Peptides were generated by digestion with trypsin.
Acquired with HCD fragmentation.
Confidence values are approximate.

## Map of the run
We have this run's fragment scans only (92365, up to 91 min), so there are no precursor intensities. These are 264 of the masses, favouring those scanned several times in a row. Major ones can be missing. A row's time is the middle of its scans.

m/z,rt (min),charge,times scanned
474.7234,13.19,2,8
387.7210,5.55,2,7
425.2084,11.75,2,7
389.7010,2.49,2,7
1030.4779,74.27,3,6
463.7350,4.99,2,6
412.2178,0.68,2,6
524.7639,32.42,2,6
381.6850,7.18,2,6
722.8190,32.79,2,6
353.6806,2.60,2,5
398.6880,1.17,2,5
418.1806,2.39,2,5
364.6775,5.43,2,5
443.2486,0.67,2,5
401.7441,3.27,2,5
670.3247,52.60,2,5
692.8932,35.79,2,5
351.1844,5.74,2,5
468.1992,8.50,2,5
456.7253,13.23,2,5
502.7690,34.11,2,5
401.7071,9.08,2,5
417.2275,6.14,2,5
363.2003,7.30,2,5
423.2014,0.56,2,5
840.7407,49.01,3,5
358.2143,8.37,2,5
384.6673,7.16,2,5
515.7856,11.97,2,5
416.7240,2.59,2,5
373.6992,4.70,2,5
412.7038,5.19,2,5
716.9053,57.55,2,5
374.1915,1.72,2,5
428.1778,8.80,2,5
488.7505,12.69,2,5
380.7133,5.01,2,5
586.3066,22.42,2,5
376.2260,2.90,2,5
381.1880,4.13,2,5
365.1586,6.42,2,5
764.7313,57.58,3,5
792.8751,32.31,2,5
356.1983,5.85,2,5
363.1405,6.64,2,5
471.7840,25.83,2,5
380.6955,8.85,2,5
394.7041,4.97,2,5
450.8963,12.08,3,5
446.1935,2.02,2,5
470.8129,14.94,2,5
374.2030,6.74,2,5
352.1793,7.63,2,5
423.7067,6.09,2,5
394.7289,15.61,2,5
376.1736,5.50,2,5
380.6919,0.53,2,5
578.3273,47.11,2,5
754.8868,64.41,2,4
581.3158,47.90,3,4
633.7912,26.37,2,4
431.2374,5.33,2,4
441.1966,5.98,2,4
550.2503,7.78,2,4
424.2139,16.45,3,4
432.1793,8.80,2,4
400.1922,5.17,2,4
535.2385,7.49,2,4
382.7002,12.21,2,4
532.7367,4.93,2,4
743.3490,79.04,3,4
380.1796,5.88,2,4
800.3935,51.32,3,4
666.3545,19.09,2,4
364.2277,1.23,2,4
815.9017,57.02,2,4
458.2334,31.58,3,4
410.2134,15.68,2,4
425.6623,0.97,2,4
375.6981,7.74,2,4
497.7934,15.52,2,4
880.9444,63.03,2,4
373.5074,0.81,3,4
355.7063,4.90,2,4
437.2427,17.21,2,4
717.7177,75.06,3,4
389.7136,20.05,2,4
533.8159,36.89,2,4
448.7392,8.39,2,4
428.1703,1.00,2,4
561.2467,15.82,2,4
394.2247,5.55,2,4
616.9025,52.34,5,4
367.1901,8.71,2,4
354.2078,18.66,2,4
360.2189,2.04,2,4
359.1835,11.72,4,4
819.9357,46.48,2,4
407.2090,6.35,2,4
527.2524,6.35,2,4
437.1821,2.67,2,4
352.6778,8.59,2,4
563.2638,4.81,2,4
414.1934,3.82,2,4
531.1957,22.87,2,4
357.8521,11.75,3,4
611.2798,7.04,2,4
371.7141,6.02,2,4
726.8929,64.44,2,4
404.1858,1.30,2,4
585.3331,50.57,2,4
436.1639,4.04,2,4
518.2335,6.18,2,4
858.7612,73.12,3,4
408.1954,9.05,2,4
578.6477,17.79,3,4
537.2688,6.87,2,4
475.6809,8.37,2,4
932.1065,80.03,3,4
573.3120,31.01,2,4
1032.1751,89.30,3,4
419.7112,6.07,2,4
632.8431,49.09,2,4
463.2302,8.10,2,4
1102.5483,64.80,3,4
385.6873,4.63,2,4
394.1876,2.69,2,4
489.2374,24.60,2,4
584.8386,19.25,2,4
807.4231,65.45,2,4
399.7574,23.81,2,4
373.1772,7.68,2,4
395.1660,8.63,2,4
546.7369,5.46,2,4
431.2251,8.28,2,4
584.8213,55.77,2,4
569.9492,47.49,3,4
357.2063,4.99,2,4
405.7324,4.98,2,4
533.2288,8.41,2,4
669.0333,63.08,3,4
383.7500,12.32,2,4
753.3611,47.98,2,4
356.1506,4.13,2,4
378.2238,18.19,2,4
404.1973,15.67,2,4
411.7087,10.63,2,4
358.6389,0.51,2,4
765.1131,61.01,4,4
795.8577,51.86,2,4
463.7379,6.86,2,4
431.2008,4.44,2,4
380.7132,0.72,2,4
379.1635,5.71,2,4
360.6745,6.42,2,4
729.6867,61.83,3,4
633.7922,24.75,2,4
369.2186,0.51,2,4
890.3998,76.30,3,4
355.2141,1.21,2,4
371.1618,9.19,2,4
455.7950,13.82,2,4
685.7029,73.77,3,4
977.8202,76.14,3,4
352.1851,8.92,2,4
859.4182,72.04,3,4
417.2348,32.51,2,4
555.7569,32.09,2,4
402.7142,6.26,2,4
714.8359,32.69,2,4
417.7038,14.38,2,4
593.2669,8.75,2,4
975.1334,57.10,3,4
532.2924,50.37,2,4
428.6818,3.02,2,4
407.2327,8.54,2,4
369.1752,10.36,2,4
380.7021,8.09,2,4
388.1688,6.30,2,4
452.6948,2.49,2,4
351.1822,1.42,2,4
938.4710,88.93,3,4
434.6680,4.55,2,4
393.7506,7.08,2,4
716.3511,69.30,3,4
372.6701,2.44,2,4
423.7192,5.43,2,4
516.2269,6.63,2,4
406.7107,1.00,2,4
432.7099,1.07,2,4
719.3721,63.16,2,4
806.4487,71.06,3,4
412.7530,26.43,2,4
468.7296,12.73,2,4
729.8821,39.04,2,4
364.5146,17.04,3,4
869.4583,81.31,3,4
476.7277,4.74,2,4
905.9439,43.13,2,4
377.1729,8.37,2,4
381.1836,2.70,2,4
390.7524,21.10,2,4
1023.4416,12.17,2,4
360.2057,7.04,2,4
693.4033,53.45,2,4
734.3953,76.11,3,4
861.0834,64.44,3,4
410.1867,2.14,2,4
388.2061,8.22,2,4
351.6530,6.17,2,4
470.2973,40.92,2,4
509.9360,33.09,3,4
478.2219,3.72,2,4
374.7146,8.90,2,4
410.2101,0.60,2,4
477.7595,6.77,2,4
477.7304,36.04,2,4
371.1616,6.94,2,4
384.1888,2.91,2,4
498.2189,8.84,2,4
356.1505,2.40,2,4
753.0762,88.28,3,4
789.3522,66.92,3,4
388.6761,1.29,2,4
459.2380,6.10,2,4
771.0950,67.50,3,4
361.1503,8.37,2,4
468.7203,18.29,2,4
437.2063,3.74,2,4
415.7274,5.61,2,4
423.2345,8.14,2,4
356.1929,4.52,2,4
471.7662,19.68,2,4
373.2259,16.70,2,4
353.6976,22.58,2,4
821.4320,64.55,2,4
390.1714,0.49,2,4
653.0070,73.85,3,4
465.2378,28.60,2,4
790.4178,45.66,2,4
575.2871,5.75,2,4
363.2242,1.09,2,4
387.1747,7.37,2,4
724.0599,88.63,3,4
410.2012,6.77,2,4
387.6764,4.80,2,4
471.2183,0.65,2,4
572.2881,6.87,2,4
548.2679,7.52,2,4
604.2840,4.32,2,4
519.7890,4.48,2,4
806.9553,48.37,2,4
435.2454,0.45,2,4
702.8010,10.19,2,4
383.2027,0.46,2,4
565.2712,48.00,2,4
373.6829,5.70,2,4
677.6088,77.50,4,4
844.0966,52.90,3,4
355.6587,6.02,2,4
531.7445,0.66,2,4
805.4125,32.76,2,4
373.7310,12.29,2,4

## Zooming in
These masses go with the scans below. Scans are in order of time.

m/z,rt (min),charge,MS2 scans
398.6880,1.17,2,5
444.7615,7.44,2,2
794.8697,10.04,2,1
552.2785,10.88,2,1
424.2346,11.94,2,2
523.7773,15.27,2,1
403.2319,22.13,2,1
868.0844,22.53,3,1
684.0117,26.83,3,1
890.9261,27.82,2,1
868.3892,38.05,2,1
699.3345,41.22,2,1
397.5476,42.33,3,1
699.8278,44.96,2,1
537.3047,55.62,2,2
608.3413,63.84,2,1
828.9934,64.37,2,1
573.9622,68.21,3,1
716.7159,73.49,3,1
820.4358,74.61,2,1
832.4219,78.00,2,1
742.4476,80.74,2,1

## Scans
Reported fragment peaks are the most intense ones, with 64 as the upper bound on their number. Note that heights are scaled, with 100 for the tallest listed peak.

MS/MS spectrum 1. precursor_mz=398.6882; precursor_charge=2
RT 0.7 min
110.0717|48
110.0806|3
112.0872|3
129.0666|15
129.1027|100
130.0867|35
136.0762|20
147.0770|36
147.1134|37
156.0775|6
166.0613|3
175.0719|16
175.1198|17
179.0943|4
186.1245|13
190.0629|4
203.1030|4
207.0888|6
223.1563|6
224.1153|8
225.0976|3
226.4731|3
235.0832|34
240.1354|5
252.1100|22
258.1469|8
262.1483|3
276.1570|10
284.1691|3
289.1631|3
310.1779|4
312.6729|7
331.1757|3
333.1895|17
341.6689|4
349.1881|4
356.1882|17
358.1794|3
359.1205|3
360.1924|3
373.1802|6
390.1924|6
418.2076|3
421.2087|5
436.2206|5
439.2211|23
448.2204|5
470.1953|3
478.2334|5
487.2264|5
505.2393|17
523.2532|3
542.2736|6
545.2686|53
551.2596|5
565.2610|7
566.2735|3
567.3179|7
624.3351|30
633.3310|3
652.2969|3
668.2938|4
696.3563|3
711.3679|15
Annotated peaks: 175.1198 = y1 +R; 333.1895 = y3 +AS; 448.2204 = y4 +D; 545.2686 = y5 +P; 341.6689 = y6^2 +H; 252.1100 = b2 +NH; 235.0832 = b2-NH3; 224.1153 = a2; 110.0717 = Imm-H; 112.0872 = Imm-R-NH3
Top hit: NHPDASR
P(correct): 95%

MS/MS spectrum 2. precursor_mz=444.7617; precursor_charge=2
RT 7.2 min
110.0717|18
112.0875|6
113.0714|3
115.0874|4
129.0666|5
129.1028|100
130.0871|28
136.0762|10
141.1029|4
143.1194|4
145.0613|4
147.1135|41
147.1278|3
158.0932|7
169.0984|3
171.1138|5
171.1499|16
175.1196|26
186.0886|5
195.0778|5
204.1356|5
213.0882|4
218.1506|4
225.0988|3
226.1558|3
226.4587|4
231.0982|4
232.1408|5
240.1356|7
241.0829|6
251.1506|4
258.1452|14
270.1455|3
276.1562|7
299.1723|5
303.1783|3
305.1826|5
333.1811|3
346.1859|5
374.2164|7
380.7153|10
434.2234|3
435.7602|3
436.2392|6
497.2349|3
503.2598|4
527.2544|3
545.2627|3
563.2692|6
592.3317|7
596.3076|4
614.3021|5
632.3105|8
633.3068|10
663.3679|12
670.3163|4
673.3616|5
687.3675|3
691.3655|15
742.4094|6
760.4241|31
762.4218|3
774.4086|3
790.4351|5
Annotated peaks: 147.1135 = y1 +K; 592.3317 = y6; 663.3679 = y7 +A; 760.4241 = y8 +P; 380.7153 = y8^2; 226.1558 = b2 +KP; 742.4094 = b8; 129.1028 = y1-H2O; 130.0871 = y1-NH3; 270.1455 = b6-NH3^2; 435.7602 = p-H2O^2
Top hit: KPATTGSVK
P(correct): 60%
Close rivals: none of these 40%

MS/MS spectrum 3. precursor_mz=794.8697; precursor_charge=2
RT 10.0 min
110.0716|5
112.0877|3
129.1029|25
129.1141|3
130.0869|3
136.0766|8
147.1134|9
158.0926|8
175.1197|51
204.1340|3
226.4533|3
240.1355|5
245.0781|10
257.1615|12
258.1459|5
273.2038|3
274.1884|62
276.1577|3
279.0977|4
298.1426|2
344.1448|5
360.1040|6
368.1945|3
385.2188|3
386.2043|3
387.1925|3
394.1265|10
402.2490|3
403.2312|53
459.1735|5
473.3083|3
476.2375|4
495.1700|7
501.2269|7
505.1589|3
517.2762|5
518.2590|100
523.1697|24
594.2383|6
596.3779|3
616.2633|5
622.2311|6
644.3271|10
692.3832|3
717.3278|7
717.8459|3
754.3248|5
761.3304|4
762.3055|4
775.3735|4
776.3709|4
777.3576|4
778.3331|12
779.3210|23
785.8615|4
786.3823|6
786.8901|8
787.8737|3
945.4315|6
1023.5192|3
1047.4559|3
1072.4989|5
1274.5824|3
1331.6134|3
Annotated peaks: 147.1134 = y1 +K; 276.1577 = y2 +E; 476.2375 = y4 +AE; 644.3271 = y6 +PA; 1274.5824 = y12; 1331.6134 = y13 +G; 258.1459 = b2 +KE; 945.4315 = b9; 129.1029 = y1-H2O; 130.0869 = y1-NH3; 387.1925 = y3-H2O; 240.1355 = b2-H2O; 298.1426 = b3-NH3; 785.8615 = p-H2O^2
Top hit: KEGEEAETAPAAEEK
P(correct): 90%

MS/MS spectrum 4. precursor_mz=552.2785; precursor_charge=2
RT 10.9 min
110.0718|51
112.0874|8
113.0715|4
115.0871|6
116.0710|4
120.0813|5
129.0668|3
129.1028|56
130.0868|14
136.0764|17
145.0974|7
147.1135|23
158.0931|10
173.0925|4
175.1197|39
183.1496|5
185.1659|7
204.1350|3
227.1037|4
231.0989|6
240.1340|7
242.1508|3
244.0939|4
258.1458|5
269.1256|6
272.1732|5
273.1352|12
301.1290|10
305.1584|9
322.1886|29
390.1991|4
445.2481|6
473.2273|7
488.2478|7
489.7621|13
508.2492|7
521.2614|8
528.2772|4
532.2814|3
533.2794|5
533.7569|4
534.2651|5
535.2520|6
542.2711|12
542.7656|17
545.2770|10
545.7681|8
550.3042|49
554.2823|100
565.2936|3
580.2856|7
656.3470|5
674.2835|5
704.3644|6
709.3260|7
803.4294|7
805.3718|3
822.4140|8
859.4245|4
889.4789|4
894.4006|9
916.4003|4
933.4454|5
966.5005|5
Annotated peaks: 147.1135 = y1 +K; 390.1991 = y3 +NE; 704.3644 = y7; 803.4294 = y8 +V; 966.5005 = y9 +Y; 301.1290 = b2 +HY; 129.1028 = y1-H2O; 130.0868 = y1-NH3; 258.1458 = y2-H2O; 273.1352 = a2; 110.0718 = Imm-H; 136.0764 = Imm-Y
Top hit: HYVSGGLNEK
P(correct): 99%

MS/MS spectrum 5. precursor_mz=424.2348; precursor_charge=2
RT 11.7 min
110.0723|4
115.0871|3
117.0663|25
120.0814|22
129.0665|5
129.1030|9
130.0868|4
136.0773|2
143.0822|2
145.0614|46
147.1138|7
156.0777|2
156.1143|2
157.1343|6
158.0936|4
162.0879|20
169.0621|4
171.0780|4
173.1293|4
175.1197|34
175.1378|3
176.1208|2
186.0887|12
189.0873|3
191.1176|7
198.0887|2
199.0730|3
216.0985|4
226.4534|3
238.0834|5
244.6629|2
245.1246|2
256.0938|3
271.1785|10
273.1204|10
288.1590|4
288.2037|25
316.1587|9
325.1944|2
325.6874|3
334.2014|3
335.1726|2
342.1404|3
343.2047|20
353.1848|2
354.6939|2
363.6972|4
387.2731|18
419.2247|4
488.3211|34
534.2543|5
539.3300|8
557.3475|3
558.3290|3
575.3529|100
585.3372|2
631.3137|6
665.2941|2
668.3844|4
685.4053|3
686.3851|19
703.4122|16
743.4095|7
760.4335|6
Annotated peaks: 175.1197 = y1 +R; 288.2037 = y2 +L; 387.2731 = y3 +V; 488.3211 = y4 +T; 244.6629 = y4^2; 575.3529 = y5 +S; 703.4122 = y6 +Q; 760.4335 = y7 +G; 145.0614 = b2 +SG; 273.1204 = b3 +Q; 158.0936 = y1-NH3; 271.1785 = y2-NH3; 557.3475 = y5-H2O; 558.3290 = y5-NH3; 685.4053 = y6-H2O; 686.3851 = y6-NH3; 343.2047 = y6-H2O^2; 743.4095 = y7-NH3; 256.0938 = b3-NH3; 342.1404 = b4-H2O; 117.0663 = a2; 245.1246 = a3; 171.0780 = internal ST-H2O; 186.0887 = internal GQ; 189.0873 = internal ST; 198.0887 = internal QS-H2O; 216.0985 = internal QS; 288.1590 = internal STV; 176.1208 = y1 iso1
Top hit: SGQSTVLR
P(correct): 99%

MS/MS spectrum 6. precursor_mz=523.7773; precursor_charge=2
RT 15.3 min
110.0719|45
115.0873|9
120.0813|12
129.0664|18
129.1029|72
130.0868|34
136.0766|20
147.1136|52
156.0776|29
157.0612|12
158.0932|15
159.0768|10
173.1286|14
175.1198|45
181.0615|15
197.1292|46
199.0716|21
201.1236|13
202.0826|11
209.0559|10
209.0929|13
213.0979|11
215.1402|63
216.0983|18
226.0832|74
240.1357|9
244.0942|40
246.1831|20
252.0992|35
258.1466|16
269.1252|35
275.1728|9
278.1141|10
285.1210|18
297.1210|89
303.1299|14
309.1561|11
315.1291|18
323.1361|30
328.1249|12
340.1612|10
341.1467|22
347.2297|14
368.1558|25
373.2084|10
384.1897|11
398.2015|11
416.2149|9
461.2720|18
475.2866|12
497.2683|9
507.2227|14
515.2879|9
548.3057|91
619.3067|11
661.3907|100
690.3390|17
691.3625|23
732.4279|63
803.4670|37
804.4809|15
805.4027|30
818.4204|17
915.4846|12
Annotated peaks: 147.1136 = y1 +K; 246.1831 = y2 +V; 347.2297 = y3 +T; 461.2720 = y4 +N; 548.3057 = y5 +S; 661.3907 = y6 +L; 732.4279 = y7 +A; 803.4670 = y8 +A; 244.0942 = b2 +EN; 315.1291 = b3 +A; 129.1029 = y1-H2O; 130.0868 = y1-NH3; 226.0832 = b2-H2O; 297.1210 = b3-H2O; 368.1558 = b4-H2O; 216.0983 = a2; 173.1286 = internal LS-CO; 201.1236 = internal LS; 202.0826 = internal SN; 285.1210 = internal SNT-H2O; 303.1299 = internal SNT; 416.2149 = internal LSNT
Top hit: ENAALSNTVK
P(correct): 99%

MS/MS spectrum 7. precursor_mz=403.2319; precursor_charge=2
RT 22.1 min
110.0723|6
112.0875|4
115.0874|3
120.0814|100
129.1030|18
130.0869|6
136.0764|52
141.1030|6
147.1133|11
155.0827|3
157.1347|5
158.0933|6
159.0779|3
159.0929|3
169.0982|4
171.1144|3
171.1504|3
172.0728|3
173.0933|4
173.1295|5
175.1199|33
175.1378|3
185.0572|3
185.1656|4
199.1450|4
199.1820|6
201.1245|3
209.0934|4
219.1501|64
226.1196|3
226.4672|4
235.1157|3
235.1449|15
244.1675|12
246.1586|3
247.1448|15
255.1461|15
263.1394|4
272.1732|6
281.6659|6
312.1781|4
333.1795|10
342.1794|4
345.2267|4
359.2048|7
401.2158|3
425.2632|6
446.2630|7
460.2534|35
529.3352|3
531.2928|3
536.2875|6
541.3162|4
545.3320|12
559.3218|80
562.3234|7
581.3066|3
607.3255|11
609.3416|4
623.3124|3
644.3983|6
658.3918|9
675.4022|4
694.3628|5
Annotated peaks: 175.1199 = y1 +R; 272.1732 = y2 +P; 359.2048 = y3 +S; 460.2534 = y4 +T; 559.3218 = y5 +V; 658.3918 = y6 +V; 247.1448 = b2 +FV; 158.0933 = y1-NH3; 255.1461 = y2-NH3; 342.1794 = y3-NH3; 541.3162 = y5-H2O; 219.1501 = a2; 171.1504 = internal VV-CO; 173.1295 = internal VT-CO; 199.1450 = internal VV; 201.1245 = internal VT; 112.0875 = Imm-R-NH3; 120.0814 = Imm-F
Top hit: FVVTSPR
P(correct): 99%

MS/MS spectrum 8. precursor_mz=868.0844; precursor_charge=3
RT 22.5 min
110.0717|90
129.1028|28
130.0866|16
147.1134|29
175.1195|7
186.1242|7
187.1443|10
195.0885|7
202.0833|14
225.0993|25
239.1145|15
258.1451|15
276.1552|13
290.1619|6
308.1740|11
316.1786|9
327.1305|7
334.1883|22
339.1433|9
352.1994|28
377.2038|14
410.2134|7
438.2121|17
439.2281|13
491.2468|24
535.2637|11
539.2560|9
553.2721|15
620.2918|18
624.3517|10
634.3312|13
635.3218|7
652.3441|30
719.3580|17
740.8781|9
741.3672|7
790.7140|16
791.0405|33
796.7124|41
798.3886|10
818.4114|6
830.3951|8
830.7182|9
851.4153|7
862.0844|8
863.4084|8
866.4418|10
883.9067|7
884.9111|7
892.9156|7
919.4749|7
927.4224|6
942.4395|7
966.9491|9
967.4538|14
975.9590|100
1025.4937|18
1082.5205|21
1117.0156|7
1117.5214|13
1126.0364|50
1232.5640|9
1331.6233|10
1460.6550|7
Annotated peaks: 147.1134 = y1 +K; 276.1552 = y2 +E; 377.2038 = y3 +T; 491.2468 = y4 +N; 620.2918 = y5 +E; 719.3580 = y6 +V; 919.4749 = y8 +TV; 740.8781 = y13^2; 798.3886 = y14^2 +D; 927.4224 = y16^2 +EE; 975.9590 = y17^2 +P; 1025.4937 = y18^2 +V; 1082.5205 = y19^2 +N; 1126.0364 = y20^2 +S; 796.7124 = y21^3 +H; 830.3951 = y22^3 +T; 352.1994 = b3 +LTH; 439.2281 = b4 +S; 553.2721 = b5 +N; 652.3441 = b6 +V; 892.9156 = b16^2; 942.4395 = b17^2 +V; 129.1028 = y1-H2O; 130.0866 = y1-NH3; 258.1451 = y2-H2O; 966.9491 = y17-H2O^2; 967.4538 = y17-NH3^2; 1117.0156 = y20-H2O^2; 1117.5214 = y20-NH3^2; 334.1883 = b3-H2O; 535.2637 = b5-H2O; 634.3312 = b6-H2O; 635.3218 = b6-NH3; 883.9067 = b16-H2O^2; 187.1443 = a2; 624.3517 = a6; 862.0844 = p-H2O^3; 202.0833 = internal SN; 225.0993 = internal HS; 239.1145 = internal TH; 339.1433 = internal HSN; 438.2121 = internal HSNV; 110.0717 = Imm-H
Top hit: LTHSNVPEEDRYGNATVVENTEK
P(correct): 99%

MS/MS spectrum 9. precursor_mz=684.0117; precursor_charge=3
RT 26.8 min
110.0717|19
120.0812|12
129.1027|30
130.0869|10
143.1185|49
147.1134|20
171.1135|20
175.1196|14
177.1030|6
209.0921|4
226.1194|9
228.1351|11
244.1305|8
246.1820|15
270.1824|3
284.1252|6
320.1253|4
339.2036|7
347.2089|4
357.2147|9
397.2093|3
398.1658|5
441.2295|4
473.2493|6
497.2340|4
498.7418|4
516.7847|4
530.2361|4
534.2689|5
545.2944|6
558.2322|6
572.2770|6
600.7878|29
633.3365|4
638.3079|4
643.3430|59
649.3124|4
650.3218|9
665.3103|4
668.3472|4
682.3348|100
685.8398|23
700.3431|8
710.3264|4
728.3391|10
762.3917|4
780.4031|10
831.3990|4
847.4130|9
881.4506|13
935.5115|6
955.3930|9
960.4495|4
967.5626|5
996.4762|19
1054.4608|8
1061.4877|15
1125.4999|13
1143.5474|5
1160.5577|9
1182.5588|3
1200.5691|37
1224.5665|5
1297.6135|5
Annotated peaks: 175.1196 = y1 +R; 473.2493 = y4 +PNS; 831.3990 = y7 +TQE; 960.4495 = y8 +E; 1061.4877 = y9 +T; 1160.5577 = y10 +V; 1297.6135 = y11 +H; 649.3124 = y11^2; 847.4130 = y15^2; 244.1305 = b2 +DK; 357.2147 = b3 +L; 226.1194 = b2-H2O; 339.2036 = b3-H2O; 110.0717 = Imm-H
Top hit: DKLPADIHVTETQEPNSR
P(correct): 70%
Close rivals: DKLPADLHVTETQEPNSR 30%
The I/L forms fit the peaks equally well.

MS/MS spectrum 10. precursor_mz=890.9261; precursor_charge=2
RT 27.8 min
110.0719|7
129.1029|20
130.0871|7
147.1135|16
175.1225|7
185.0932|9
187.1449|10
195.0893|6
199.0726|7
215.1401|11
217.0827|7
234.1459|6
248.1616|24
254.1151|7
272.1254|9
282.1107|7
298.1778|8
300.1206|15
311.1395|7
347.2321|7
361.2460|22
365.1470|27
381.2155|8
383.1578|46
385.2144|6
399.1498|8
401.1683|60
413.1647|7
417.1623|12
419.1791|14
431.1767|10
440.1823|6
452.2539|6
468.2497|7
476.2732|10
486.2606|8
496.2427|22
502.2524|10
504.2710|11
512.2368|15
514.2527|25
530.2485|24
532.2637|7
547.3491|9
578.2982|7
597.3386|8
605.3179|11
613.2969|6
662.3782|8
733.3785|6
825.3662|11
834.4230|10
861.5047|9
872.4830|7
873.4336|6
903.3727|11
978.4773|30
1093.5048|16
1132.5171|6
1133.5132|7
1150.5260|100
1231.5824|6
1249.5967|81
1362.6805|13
Annotated peaks: 147.1135 = y1 +K; 248.1616 = y2 +T; 347.2321 = y3 +V; 476.2732 = y4 +E; 605.3179 = y5 +E; 733.3785 = y6 +Q; 834.4230 = y7 +T; 978.4773 = y9 +GS; 1093.5048 = y10 +D; 1150.5260 = y11 +G; 1249.5967 = y12 +V; 1362.6805 = y13 +I; 217.0827 = b2 +ES; 419.1791 = b4 +TT; 532.2637 = b5 +I; 129.1029 = y1-H2O; 130.0871 = y1-NH3; 1132.5171 = y11-H2O; 1231.5824 = y12-H2O; 199.0726 = b2-H2O; 300.1206 = b3-H2O; 401.1683 = b4-H2O; 514.2527 = b5-H2O; 504.2710 = a5; 187.1449 = internal TI-CO; 215.1401 = internal TI; 272.1254 = internal VGD; 1133.5132 = y11-H2O iso1
Top hit: ESTTIVGDGSTQEEVTK
P(correct): 99%

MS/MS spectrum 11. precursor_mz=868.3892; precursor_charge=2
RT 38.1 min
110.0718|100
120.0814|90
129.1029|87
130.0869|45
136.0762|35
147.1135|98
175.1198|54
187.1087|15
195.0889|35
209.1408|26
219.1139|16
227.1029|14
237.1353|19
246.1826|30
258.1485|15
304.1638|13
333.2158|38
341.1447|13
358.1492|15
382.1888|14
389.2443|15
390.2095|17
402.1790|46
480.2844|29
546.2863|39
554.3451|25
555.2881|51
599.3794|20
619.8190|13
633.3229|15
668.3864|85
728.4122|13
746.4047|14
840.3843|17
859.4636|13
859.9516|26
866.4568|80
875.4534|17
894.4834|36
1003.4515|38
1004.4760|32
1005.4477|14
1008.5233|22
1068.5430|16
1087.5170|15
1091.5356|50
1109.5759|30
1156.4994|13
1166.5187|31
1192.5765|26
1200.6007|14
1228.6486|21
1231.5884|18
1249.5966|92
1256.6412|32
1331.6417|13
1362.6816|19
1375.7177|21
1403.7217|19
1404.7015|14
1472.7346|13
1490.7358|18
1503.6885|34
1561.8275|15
Annotated peaks: 175.1198 = y1 +R; 390.2095 = y3 +TN; 840.3843 = y7; 1003.4515 = y8 +Y; 1166.5187 = y9 +Y; 219.1139 = b2 +AF; 110.0718 = Imm-H; 120.0814 = Imm-F; 136.0762 = Imm-Y
Top hit: AFVDHYYSTFDTNR
P(correct): 90%
Probable second peptide in the scan: VSTSLGTSEELTVEER/2 at m/z 868.93, with 187.1087 = b2; 304.1638 = y2; 633.3229 = y5; 746.4047 = y6; 875.4534 = y7; 1192.5765 = y10; 1249.5966 = y11; 1362.6816 = y12

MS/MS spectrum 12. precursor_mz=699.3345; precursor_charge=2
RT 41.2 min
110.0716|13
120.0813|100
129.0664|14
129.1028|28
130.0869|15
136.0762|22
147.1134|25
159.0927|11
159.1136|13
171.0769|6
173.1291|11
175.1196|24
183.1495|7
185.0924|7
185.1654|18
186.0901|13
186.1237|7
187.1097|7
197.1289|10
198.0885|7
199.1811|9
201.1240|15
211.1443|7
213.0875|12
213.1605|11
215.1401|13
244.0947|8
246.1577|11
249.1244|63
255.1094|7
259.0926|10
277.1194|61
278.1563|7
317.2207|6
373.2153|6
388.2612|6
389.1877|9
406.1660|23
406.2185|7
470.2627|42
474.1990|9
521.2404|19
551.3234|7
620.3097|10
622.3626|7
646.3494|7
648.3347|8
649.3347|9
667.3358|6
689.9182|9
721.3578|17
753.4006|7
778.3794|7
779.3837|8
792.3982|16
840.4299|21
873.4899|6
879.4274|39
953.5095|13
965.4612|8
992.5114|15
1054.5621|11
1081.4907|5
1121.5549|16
Annotated peaks: 147.1134 = y1 +K; 278.1563 = y2 +M; 521.2404 = y4 +DQ; 620.3097 = y5 +V; 721.3578 = y6 +T; 792.3982 = y7 +A; 879.4274 = y8 +S; 992.5114 = y9 +L; 1121.5549 = y10 +E; 277.1194 = b2 +FE; 406.1660 = b3 +E; 129.1028 = y1-H2O; 130.0869 = y1-NH3; 389.1877 = y3-NH3; 249.1244 = a2; 173.1291 = internal LS-CO; 201.1240 = internal LS; 244.0947 = internal DQ; 259.0926 = internal EE; 120.0813 = Imm-F
Top hit: FEELSATVDQMK
P(correct): 99%
Probable second peptide in the scan: GAGSATLSMAYAAVK/2 at m/z 699.36, with 129.0664 = b2; 186.0901 = b3; 317.2207 = y3; 551.3234 = y5; 622.3626 = y6; 753.4006 = y7; 840.4299 = y8; 1054.5621 = y10

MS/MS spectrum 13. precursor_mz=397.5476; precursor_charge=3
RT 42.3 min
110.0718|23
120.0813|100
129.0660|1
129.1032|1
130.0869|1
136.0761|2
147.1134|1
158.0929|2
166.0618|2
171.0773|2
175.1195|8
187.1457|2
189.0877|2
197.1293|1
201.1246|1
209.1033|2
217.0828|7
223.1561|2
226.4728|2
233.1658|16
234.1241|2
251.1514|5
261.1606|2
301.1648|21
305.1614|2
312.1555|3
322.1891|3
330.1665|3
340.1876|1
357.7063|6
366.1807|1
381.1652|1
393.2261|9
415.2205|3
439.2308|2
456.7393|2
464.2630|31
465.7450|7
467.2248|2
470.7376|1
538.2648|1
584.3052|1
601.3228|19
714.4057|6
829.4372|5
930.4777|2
Annotated peaks: 175.1195 = y1 +R; 322.1891 = y2 +F; 393.2261 = y3 +A; 464.2630 = y4 +A; 601.3228 = y5 +H; 301.1648 = y5^2; 714.4057 = y6 +L; 357.7063 = y6^2; 829.4372 = y7 +D; 415.2205 = y7^2; 930.4777 = y8 +T; 465.7450 = y8^2; 261.1606 = b2 +FL; 158.0929 = y1-NH3; 305.1614 = y2-NH3; 456.7393 = y8-H2O^2; 233.1658 = a2; 189.0877 = internal TD-CO; 209.1033 = internal HA; 217.0828 = internal TD; 223.1561 = internal LH-CO; 251.1514 = internal LH; 312.1555 = internal LTD-H2O; 330.1665 = internal LTD; 366.1807 = internal DLH; 467.2248 = internal TDLH; 110.0718 = Imm-H; 120.0813 = Imm-F
Top hit: FLTDLHAAFR
P(correct): 99%

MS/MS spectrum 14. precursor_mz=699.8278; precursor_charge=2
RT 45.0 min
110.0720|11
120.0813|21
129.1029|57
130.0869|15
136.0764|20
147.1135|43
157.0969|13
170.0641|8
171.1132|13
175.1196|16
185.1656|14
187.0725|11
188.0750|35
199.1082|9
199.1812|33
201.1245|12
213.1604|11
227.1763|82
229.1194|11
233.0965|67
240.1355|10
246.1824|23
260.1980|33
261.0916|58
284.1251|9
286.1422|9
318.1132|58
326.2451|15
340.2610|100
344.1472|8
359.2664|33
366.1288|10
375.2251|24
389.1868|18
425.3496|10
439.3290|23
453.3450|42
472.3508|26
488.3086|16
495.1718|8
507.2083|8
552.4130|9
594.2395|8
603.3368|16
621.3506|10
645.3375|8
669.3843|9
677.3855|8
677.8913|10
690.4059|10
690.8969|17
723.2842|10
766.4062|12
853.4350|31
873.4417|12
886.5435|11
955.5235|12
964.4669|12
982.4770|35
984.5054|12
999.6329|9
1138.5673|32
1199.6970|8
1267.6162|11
Annotated peaks: 147.1135 = y1 +K; 260.1980 = y2 +I; 375.2251 = y3 +D; 488.3086 = y4 +I; 603.3368 = y5 +D; 766.4062 = y6 +Y; 853.4350 = y7 +S; 982.4770 = y8 +E; 1138.5673 = y10 +GV; 1267.6162 = y11 +E; 261.0916 = b2 +ME; 318.1132 = b3 +G; 129.1029 = y1-H2O; 130.0869 = y1-NH3; 964.4669 = y8-H2O; 233.0965 = a2; 286.1422 = internal EGV; 344.1472 = internal DID; 366.1288 = internal SYD; 495.1718 = internal ESYD; 507.2083 = internal YDID; 136.0764 = Imm-Y
Top hit: MEGVESYDIDIK
P(correct): 99%

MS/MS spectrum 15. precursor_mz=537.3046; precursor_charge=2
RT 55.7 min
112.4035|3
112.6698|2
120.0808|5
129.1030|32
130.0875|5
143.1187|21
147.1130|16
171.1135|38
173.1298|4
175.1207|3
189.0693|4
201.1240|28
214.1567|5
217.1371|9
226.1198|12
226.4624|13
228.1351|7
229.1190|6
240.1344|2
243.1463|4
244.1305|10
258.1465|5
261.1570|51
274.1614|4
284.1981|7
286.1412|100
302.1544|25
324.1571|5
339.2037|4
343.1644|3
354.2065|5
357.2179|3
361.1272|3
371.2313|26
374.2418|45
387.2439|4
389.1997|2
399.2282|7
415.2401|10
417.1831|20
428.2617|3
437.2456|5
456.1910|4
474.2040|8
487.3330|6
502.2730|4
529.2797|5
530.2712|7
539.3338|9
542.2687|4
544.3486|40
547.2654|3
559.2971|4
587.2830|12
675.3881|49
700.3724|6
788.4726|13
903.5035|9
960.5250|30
Annotated peaks: 147.1130 = y1 +K; 261.1570 = y2 +N; 374.2418 = y3 +L; 544.3486 = y5 +GI; 675.3881 = y6 +M; 788.4726 = y7 +I; 903.5035 = y8 +D; 960.5250 = y9 +G; 171.1135 = b2 +LG; 286.1412 = b3 +D; 399.2282 = b4 +I; 530.2712 = b5 +M; 587.2830 = b6 +G; 700.3724 = b7 +I; 129.1030 = y1-H2O; 130.0875 = y1-NH3; 243.1463 = y2-H2O; 244.1305 = y2-NH3; 357.2179 = y3-NH3; 143.1187 = a2; 258.1465 = a3; 371.2313 = a4; 502.2730 = a5; 559.2971 = a6; 189.0693 = internal MG; 201.1240 = internal DI-CO; 228.1351 = internal LN; 229.1190 = internal DI; 284.1981 = internal GIL; 302.1544 = internal IMG; 415.2401 = internal IMGI; 417.1831 = internal GDIM
Top hit: LGDIMGILNK
P(correct): 99%

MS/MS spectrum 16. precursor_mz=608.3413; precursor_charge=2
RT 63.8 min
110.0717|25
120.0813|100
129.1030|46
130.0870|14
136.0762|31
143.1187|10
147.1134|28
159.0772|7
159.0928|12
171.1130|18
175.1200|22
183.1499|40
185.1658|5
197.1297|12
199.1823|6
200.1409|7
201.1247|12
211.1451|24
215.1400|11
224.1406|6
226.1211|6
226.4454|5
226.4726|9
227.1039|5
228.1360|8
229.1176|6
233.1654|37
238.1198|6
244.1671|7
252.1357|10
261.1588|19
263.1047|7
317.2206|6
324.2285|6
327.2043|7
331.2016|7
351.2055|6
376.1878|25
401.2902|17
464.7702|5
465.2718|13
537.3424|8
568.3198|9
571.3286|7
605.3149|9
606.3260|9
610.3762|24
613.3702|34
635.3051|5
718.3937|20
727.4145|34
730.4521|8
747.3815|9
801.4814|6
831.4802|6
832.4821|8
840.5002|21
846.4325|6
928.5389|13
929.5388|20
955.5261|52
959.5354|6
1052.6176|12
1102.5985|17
Annotated peaks: 175.1200 = y1 +R; 401.2902 = y3 +IL; 613.3702 = y5 +PD; 727.4145 = y6 +N; 840.5002 = y7 +I; 955.5261 = y8 +D; 1102.5985 = y9 +F; 261.1588 = b2 +IF; 376.1878 = b3 +D; 233.1654 = a2; 120.0813 = Imm-F
Top hit: IFDINPDILR
P(correct): 99%

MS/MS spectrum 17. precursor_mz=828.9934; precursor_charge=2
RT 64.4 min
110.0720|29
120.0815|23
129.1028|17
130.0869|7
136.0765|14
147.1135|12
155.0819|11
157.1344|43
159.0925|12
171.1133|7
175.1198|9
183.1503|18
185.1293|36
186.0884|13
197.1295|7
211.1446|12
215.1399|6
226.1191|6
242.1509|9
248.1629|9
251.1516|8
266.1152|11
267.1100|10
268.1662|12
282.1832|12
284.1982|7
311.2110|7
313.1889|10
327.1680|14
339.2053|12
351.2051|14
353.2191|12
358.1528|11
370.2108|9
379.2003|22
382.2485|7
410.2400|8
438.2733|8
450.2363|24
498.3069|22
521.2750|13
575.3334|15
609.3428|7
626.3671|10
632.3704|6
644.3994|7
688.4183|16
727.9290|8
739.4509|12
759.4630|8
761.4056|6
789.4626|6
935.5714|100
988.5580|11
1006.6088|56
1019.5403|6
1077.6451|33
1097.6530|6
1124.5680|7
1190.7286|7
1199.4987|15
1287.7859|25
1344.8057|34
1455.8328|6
Annotated peaks: 147.1135 = y1 +K; 248.1629 = y2 +T; 498.3069 = y4 +HL; 626.3671 = y5 +Q; 739.4509 = y6 +L; 935.5714 = y8 +PV; 1006.6088 = y9 +A; 1077.6451 = y10 +A; 1190.7286 = y11 +L; 1287.7859 = y12 +P; 644.3994 = y12^2; 1344.8057 = y13 +G; 185.1293 = b2 +AL; 313.1889 = b3 +Q; 370.2108 = b4 +G; 129.1028 = y1-H2O; 130.0869 = y1-NH3; 609.3428 = y5-NH3; 1455.8328 = y14-NH3; 727.9290 = y14-H2O^2; 450.2363 = b5-NH3; 157.1344 = a2; 155.0819 = internal GP; 183.1503 = internal PL-CO; 186.0884 = internal QG; 197.1295 = internal PV; 211.1446 = internal PL; 215.1399 = internal LT; 242.1509 = internal LQ; 251.1516 = internal HL; 268.1662 = internal GPL; 282.1832 = internal PLA; 339.2053 = internal GPLA; 353.2191 = internal PLAA; 438.2733 = internal PVLQ; 575.3334 = internal PVLQH; 688.4183 = internal PVLQHL; 110.0720 = Imm-H
Top hit: ALQGPLAAPVLQHLTK
P(correct): 99%

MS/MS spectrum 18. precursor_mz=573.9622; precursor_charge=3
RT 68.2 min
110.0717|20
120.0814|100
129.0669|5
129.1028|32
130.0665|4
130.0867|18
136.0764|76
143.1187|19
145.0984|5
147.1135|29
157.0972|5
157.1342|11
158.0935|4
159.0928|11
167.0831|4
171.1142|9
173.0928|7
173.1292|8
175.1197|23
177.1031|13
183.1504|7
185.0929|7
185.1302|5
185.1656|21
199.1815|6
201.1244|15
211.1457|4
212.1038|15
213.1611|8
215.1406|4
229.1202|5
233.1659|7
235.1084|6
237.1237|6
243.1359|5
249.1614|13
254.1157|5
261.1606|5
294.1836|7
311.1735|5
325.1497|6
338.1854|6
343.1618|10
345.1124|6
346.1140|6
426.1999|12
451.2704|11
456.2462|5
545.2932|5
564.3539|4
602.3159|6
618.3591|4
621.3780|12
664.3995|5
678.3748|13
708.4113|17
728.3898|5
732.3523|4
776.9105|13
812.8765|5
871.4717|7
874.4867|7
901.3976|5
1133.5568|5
Annotated peaks: 175.1197 = y1 +R; 338.1854 = y2 +Y; 451.2704 = y3 +I; 564.3539 = y4 +L; 621.3780 = y5 +G; 708.4113 = y6 +S; 871.4717 = y7 +Y; 1133.5568 = y9 +DF; 158.0935 = y1-NH3; 249.1614 = a2; 311.1735 = internal PNV; 426.1999 = internal PNVD; 120.0814 = Imm-F; 136.0764 = Imm-Y
Top hit: LYPNVDFYSGLIYR
P(correct): 99%

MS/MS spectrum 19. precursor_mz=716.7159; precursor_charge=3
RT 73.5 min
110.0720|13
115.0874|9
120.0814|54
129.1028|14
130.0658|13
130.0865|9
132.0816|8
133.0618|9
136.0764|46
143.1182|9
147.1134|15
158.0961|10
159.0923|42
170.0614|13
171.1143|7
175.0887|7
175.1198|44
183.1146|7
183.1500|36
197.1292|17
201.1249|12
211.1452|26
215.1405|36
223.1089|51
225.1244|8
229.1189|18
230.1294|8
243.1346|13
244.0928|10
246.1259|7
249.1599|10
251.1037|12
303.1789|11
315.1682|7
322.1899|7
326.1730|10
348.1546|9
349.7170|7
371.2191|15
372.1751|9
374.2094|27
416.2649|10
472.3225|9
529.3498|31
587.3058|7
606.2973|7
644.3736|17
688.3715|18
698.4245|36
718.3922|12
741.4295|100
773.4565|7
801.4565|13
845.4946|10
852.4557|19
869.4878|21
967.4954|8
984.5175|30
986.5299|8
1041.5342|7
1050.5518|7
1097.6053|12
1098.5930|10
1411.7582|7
Annotated peaks: 175.1198 = y1 +R; 303.1789 = y2 +Q; 416.2649 = y3 +L; 529.3498 = y4 +L; 644.3736 = y5 +D; 741.4295 = y6 +P; 371.2191 = y6^2; 869.4878 = y7 +Q; 984.5175 = y8 +D; 1097.6053 = y9 +L; 1411.7582 = y13; 251.1037 = b2 +SY; 348.1546 = b3 +P; 158.0961 = y1-NH3; 852.4557 = y7-NH3; 967.4954 = y8-NH3; 606.2973 = b5-H2O; 223.1089 = a2; 143.1182 = internal IG-CO; 171.1143 = internal IG; 183.1500 = internal PI-CO; 201.1249 = internal LD-CO; 211.1452 = internal PI; 229.1189 = internal LD; 244.0928 = internal DQ; 315.1682 = internal IGSG; 326.1730 = internal PDL; 374.2094 = internal YPI; 136.0764 = Imm-Y
Top hit: SYPIYIGSGLLDQPDLLQR
P(correct): 99%

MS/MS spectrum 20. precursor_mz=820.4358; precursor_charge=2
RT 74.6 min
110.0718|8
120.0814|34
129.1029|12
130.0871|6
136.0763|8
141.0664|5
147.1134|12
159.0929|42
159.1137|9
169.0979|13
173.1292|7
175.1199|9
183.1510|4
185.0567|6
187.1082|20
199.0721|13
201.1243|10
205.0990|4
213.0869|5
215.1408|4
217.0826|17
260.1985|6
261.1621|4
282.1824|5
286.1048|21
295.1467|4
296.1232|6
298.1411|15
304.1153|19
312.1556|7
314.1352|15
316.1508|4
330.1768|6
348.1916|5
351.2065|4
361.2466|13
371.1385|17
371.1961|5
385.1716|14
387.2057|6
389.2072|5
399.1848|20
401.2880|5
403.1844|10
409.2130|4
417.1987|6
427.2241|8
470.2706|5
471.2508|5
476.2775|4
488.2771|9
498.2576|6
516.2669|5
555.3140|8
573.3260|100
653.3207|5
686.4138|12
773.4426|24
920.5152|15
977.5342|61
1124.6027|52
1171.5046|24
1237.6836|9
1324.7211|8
Annotated peaks: 147.1134 = y1 +K; 260.1985 = y2 +L; 361.2466 = y3 +T; 476.2775 = y4 +D; 573.3260 = y5 +P; 686.4138 = y6 +L; 773.4426 = y7 +S; 920.5152 = y8 +F; 977.5342 = y9 +G; 1124.6027 = y10 +F; 1237.6836 = y11 +L; 1324.7211 = y12 +S; 187.1082 = b2 +VS; 316.1508 = b3 +E; 403.1844 = b4 +S; 516.2669 = b5 +L; 129.1029 = y1-H2O; 130.0871 = y1-NH3; 555.3140 = y5-H2O; 169.0979 = b2-H2O; 298.1411 = b3-H2O; 385.1716 = b4-H2O; 498.2576 = b5-H2O; 159.1137 = a2; 488.2771 = a5; 173.1292 = internal SL-CO; 199.0721 = internal SE-H2O; 201.1243 = internal SL; 205.0990 = internal FG; 213.0869 = internal PD; 215.1408 = internal TL; 217.0826 = internal SE; 261.1621 = internal LF; 286.1048 = internal SES-H2O; 296.1232 = internal PDT-H2O; 304.1153 = internal SES; 314.1352 = internal PDT; 348.1916 = internal SLF; 417.1987 = internal SESL; 120.0814 = Imm-F
Top hit: VSESLFGFSLPDTLK
P(correct): 99%

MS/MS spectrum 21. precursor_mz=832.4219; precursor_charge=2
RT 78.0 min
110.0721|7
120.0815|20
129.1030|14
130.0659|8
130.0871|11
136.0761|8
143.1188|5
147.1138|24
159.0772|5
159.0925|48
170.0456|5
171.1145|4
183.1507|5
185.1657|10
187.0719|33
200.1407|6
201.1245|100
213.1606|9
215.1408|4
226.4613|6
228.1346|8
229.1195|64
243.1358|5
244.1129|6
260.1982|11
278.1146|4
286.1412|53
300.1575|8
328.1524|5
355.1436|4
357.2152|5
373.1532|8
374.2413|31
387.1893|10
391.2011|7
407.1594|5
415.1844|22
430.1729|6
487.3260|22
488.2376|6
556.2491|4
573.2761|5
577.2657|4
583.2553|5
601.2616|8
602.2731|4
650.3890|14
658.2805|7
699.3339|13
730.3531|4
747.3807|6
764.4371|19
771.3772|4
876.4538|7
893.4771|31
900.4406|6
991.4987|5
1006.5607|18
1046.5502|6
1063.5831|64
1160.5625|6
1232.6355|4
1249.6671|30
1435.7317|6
Annotated peaks: 147.1138 = y1 +K; 260.1982 = y2 +I; 374.2413 = y3 +N; 487.3260 = y4 +L; 650.3890 = y5 +Y; 764.4371 = y6 +N; 893.4771 = y7 +E; 1006.5607 = y8 +L; 1063.5831 = y9 +G; 1249.6671 = y10 +W; 1435.7317 = y12 +GE; 229.1195 = b2 +DL; 286.1412 = b3 +G; 415.1844 = b4 +E; 601.2616 = b5 +W; 658.2805 = b6 +G; 771.3772 = b7 +L; 129.1030 = y1-H2O; 130.0871 = y1-NH3; 357.2152 = y3-NH3; 876.4538 = y7-NH3; 1046.5502 = y9-NH3; 1232.6355 = y10-NH3; 583.2553 = b5-H2O; 201.1245 = a2; 387.1893 = a4; 143.1188 = internal LG-CO; 159.0772 = internal GE-CO; 171.1145 = internal LG; 187.0719 = internal GE; 200.1407 = internal LN-CO; 215.1408 = internal LE-CO; 228.1346 = internal LN; 243.1358 = internal LE; 278.1146 = internal NY; 300.1575 = internal LGE; 355.1436 = internal GEW-H2O; 373.1532 = internal GEW; 391.2011 = internal NYL; 407.1594 = internal ENY; 430.1729 = internal GEWG; 136.0761 = Imm-Y; 159.0925 = Imm-W
Top hit: DLGEWGLENYLNIK
P(correct): 99%

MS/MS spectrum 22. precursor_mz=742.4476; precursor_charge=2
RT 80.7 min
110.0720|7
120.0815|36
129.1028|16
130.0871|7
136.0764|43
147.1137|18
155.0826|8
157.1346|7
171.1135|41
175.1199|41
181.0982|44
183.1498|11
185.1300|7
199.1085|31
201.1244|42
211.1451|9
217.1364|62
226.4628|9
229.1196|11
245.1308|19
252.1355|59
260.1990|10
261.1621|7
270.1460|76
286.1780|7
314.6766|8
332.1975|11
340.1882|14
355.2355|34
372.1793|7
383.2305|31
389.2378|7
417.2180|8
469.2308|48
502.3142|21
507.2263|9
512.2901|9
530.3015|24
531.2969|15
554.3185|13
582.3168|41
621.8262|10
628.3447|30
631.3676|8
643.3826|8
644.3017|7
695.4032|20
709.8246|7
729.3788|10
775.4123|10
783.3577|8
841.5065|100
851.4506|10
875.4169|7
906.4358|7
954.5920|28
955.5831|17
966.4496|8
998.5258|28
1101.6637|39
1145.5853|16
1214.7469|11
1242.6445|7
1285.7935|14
Annotated peaks: 147.1137 = y1 +K; 260.1990 = y2 +L; 631.3676 = y5 +EEI; 841.5065 = y7 +PL; 954.5920 = y8 +I; 1101.6637 = y9 +F; 1214.7469 = y10 +I; 1285.7935 = y11 +A; 199.1085 = b2 +PT; 270.1460 = b3 +A; 383.2305 = b4 +I; 530.3015 = b5 +F; 643.3826 = b6 +I; 129.1028 = y1-H2O; 130.0871 = y1-NH3; 181.0982 = b2-H2O; 252.1355 = b3-H2O; 512.2901 = b5-H2O; 171.1135 = a2; 355.2355 = a4; 157.1346 = internal AI-CO; 183.1498 = internal IP-CO; 185.1300 = internal AI; 211.1451 = internal IP; 261.1621 = internal IF; 286.1780 = internal TAI; 332.1975 = internal AIF; 340.1882 = internal PLE; 372.1793 = internal LEE; 469.2308 = internal PLEE; 582.3168 = internal PLEEI; 695.4032 = internal PLEEIL; 120.0815 = Imm-F
Top hit: PTAIFIPLEEILK
P(correct): 90%

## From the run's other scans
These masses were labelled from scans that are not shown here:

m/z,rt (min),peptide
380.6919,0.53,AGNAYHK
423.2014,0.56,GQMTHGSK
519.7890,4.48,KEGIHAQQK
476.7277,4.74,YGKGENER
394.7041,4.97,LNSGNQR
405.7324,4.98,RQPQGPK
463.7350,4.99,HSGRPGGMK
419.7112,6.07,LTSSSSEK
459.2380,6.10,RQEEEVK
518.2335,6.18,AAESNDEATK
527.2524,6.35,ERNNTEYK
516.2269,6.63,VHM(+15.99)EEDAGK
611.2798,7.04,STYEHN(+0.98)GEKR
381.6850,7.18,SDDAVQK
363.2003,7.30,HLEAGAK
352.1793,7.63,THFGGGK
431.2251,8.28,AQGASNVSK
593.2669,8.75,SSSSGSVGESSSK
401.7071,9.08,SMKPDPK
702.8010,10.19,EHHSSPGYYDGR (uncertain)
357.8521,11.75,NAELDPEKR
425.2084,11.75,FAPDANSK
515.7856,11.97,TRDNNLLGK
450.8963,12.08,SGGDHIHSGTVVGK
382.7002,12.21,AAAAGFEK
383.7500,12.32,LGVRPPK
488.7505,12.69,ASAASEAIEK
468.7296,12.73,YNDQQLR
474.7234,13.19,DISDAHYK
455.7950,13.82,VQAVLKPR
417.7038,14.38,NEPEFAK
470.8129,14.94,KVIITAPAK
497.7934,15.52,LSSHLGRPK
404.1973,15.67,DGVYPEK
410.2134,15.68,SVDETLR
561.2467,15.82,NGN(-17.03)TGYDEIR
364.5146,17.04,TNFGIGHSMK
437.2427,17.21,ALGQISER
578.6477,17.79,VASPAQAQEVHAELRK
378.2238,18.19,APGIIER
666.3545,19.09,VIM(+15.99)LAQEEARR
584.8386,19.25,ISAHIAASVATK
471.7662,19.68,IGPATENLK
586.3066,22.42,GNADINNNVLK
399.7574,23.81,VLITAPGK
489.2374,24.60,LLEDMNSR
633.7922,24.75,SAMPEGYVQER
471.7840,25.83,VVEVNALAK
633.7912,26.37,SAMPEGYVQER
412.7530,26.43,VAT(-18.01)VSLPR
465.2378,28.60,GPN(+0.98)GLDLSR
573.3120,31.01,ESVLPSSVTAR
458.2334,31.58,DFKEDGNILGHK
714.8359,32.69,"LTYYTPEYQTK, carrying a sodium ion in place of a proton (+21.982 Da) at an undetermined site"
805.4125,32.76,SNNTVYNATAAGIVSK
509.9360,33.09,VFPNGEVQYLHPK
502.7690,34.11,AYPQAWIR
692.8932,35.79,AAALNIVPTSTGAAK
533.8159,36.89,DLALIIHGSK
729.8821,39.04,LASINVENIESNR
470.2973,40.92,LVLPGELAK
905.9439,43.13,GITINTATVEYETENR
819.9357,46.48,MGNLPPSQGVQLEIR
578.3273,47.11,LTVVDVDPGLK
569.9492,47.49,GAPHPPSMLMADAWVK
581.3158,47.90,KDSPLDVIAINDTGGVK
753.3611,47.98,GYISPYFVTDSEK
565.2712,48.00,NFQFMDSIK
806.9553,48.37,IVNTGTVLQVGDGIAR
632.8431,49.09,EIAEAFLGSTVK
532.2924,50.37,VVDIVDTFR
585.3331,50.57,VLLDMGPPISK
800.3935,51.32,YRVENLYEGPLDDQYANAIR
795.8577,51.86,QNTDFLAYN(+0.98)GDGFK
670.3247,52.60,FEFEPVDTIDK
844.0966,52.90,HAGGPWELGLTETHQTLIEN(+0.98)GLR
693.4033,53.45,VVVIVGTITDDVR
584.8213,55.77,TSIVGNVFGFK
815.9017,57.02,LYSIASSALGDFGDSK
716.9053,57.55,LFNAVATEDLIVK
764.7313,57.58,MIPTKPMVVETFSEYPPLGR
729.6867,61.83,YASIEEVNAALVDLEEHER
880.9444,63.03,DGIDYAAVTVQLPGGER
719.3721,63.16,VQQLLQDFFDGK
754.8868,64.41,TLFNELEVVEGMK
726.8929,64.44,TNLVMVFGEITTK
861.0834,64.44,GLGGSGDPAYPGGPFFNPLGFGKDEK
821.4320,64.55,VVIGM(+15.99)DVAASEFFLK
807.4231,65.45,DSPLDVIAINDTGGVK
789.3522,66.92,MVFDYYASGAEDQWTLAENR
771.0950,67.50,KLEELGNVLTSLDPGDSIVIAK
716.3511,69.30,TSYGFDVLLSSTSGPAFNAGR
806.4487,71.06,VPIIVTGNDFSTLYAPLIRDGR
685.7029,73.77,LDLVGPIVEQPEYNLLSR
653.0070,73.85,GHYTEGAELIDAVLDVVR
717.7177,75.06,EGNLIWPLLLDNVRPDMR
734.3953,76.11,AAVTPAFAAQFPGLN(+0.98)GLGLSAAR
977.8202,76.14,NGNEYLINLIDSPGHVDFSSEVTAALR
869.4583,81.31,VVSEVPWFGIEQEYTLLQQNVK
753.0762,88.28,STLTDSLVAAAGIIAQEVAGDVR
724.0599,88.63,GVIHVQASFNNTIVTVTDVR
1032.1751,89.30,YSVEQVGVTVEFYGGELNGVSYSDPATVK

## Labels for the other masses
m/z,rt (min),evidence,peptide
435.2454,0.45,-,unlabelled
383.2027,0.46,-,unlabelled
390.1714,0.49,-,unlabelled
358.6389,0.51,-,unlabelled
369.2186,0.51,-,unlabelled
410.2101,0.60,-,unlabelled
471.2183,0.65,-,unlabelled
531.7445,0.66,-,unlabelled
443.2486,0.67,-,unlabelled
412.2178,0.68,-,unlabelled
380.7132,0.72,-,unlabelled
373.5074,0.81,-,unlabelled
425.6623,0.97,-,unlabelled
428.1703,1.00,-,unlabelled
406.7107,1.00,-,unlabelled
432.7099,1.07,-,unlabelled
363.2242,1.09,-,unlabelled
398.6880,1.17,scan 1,NHPDASR
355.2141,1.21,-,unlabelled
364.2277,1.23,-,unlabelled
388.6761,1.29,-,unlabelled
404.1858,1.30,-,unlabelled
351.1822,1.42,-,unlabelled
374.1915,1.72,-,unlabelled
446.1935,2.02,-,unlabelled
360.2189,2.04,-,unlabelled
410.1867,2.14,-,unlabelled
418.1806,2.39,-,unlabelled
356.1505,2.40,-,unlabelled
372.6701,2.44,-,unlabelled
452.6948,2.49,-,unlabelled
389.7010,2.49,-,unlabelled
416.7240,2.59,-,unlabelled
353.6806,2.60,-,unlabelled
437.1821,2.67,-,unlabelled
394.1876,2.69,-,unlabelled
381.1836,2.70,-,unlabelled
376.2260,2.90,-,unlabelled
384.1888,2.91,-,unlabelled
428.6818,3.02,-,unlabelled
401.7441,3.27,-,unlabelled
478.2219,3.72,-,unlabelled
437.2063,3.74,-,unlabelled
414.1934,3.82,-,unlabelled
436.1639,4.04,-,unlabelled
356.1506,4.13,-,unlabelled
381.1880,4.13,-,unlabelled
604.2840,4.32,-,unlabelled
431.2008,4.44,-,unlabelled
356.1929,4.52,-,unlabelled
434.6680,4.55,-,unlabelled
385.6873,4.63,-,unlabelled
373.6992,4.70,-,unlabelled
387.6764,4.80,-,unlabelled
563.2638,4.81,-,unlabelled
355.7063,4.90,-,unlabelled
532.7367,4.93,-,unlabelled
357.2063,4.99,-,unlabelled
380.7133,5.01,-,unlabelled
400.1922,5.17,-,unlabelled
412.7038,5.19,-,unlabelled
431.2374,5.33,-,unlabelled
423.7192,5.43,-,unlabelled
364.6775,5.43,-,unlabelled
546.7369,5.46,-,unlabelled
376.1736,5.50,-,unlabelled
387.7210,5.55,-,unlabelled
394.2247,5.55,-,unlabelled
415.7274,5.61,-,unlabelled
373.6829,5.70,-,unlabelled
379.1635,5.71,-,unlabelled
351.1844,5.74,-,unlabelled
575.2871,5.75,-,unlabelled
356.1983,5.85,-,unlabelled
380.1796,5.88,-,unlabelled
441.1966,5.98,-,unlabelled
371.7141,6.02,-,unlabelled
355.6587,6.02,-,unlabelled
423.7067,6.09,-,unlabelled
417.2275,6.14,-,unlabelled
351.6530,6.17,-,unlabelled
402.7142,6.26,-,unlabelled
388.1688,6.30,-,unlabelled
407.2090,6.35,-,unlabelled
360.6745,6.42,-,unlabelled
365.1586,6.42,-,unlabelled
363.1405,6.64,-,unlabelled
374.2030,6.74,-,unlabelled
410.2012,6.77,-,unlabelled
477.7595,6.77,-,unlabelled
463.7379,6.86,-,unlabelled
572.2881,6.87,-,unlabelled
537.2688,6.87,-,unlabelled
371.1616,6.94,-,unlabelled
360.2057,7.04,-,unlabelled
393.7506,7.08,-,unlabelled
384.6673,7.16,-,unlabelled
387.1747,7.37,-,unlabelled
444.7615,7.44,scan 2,KPATTGSVK (uncertain)
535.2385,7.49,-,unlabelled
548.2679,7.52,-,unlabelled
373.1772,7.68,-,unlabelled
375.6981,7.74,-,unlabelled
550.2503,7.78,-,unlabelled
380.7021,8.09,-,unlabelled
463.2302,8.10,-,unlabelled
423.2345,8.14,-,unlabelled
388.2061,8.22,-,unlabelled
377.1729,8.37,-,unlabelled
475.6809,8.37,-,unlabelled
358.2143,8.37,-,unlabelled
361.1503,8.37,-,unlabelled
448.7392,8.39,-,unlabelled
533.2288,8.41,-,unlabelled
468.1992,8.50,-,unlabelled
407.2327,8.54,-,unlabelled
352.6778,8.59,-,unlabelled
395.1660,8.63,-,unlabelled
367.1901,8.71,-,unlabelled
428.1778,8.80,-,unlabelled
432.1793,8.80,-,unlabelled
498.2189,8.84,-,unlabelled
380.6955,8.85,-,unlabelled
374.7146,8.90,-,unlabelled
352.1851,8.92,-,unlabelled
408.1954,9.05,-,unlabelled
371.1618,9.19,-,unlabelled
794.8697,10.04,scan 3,KEGEEAETAPAAEEK
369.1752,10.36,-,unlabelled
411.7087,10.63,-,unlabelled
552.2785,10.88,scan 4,HYVSGGLNEK
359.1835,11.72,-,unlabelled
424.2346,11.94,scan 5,SGQSTVLR
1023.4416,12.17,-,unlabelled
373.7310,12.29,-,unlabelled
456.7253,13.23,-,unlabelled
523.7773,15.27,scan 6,ENAALSNTVK
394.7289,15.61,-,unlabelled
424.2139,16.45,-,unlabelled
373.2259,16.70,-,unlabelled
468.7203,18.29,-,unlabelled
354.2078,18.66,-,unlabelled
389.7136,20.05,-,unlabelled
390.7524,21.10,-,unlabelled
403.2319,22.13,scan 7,FVVTSPR
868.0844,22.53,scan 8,LTHSNVPEEDRYGNATVVENTEK
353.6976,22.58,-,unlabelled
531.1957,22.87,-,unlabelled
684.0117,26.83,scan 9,DKLPADIHVTETQEPNSR (I or L uncertain)
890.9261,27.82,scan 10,ESTTIVGDGSTQEEVTK
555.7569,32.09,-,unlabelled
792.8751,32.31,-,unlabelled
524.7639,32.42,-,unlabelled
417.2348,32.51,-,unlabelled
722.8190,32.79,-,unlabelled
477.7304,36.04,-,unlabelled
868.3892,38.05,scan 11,AFVDHYYSTFDTNR
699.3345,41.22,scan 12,FEELSATVDQMK
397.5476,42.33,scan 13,FLTDLHAAFR
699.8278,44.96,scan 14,MEGVESYDIDIK
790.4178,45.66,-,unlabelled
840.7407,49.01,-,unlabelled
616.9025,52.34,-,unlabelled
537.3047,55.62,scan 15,LGDIMGILNK
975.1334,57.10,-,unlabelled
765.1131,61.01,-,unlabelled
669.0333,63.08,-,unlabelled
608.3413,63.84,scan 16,IFDINPDILR
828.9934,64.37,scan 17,ALQGPLAAPVLQHLTK
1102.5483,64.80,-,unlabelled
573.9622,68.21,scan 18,LYPNVDFYSGLIYR
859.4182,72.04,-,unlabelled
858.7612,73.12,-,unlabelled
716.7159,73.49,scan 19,SYPIYIGSGLLDQPDLLQR
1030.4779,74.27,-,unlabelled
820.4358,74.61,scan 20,VSESLFGFSLPDTLK
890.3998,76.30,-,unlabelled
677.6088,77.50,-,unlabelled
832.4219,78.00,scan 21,DLGEWGLENYLNIK
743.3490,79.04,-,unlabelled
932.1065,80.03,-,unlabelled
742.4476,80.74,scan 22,PTAIFIPLEEILK
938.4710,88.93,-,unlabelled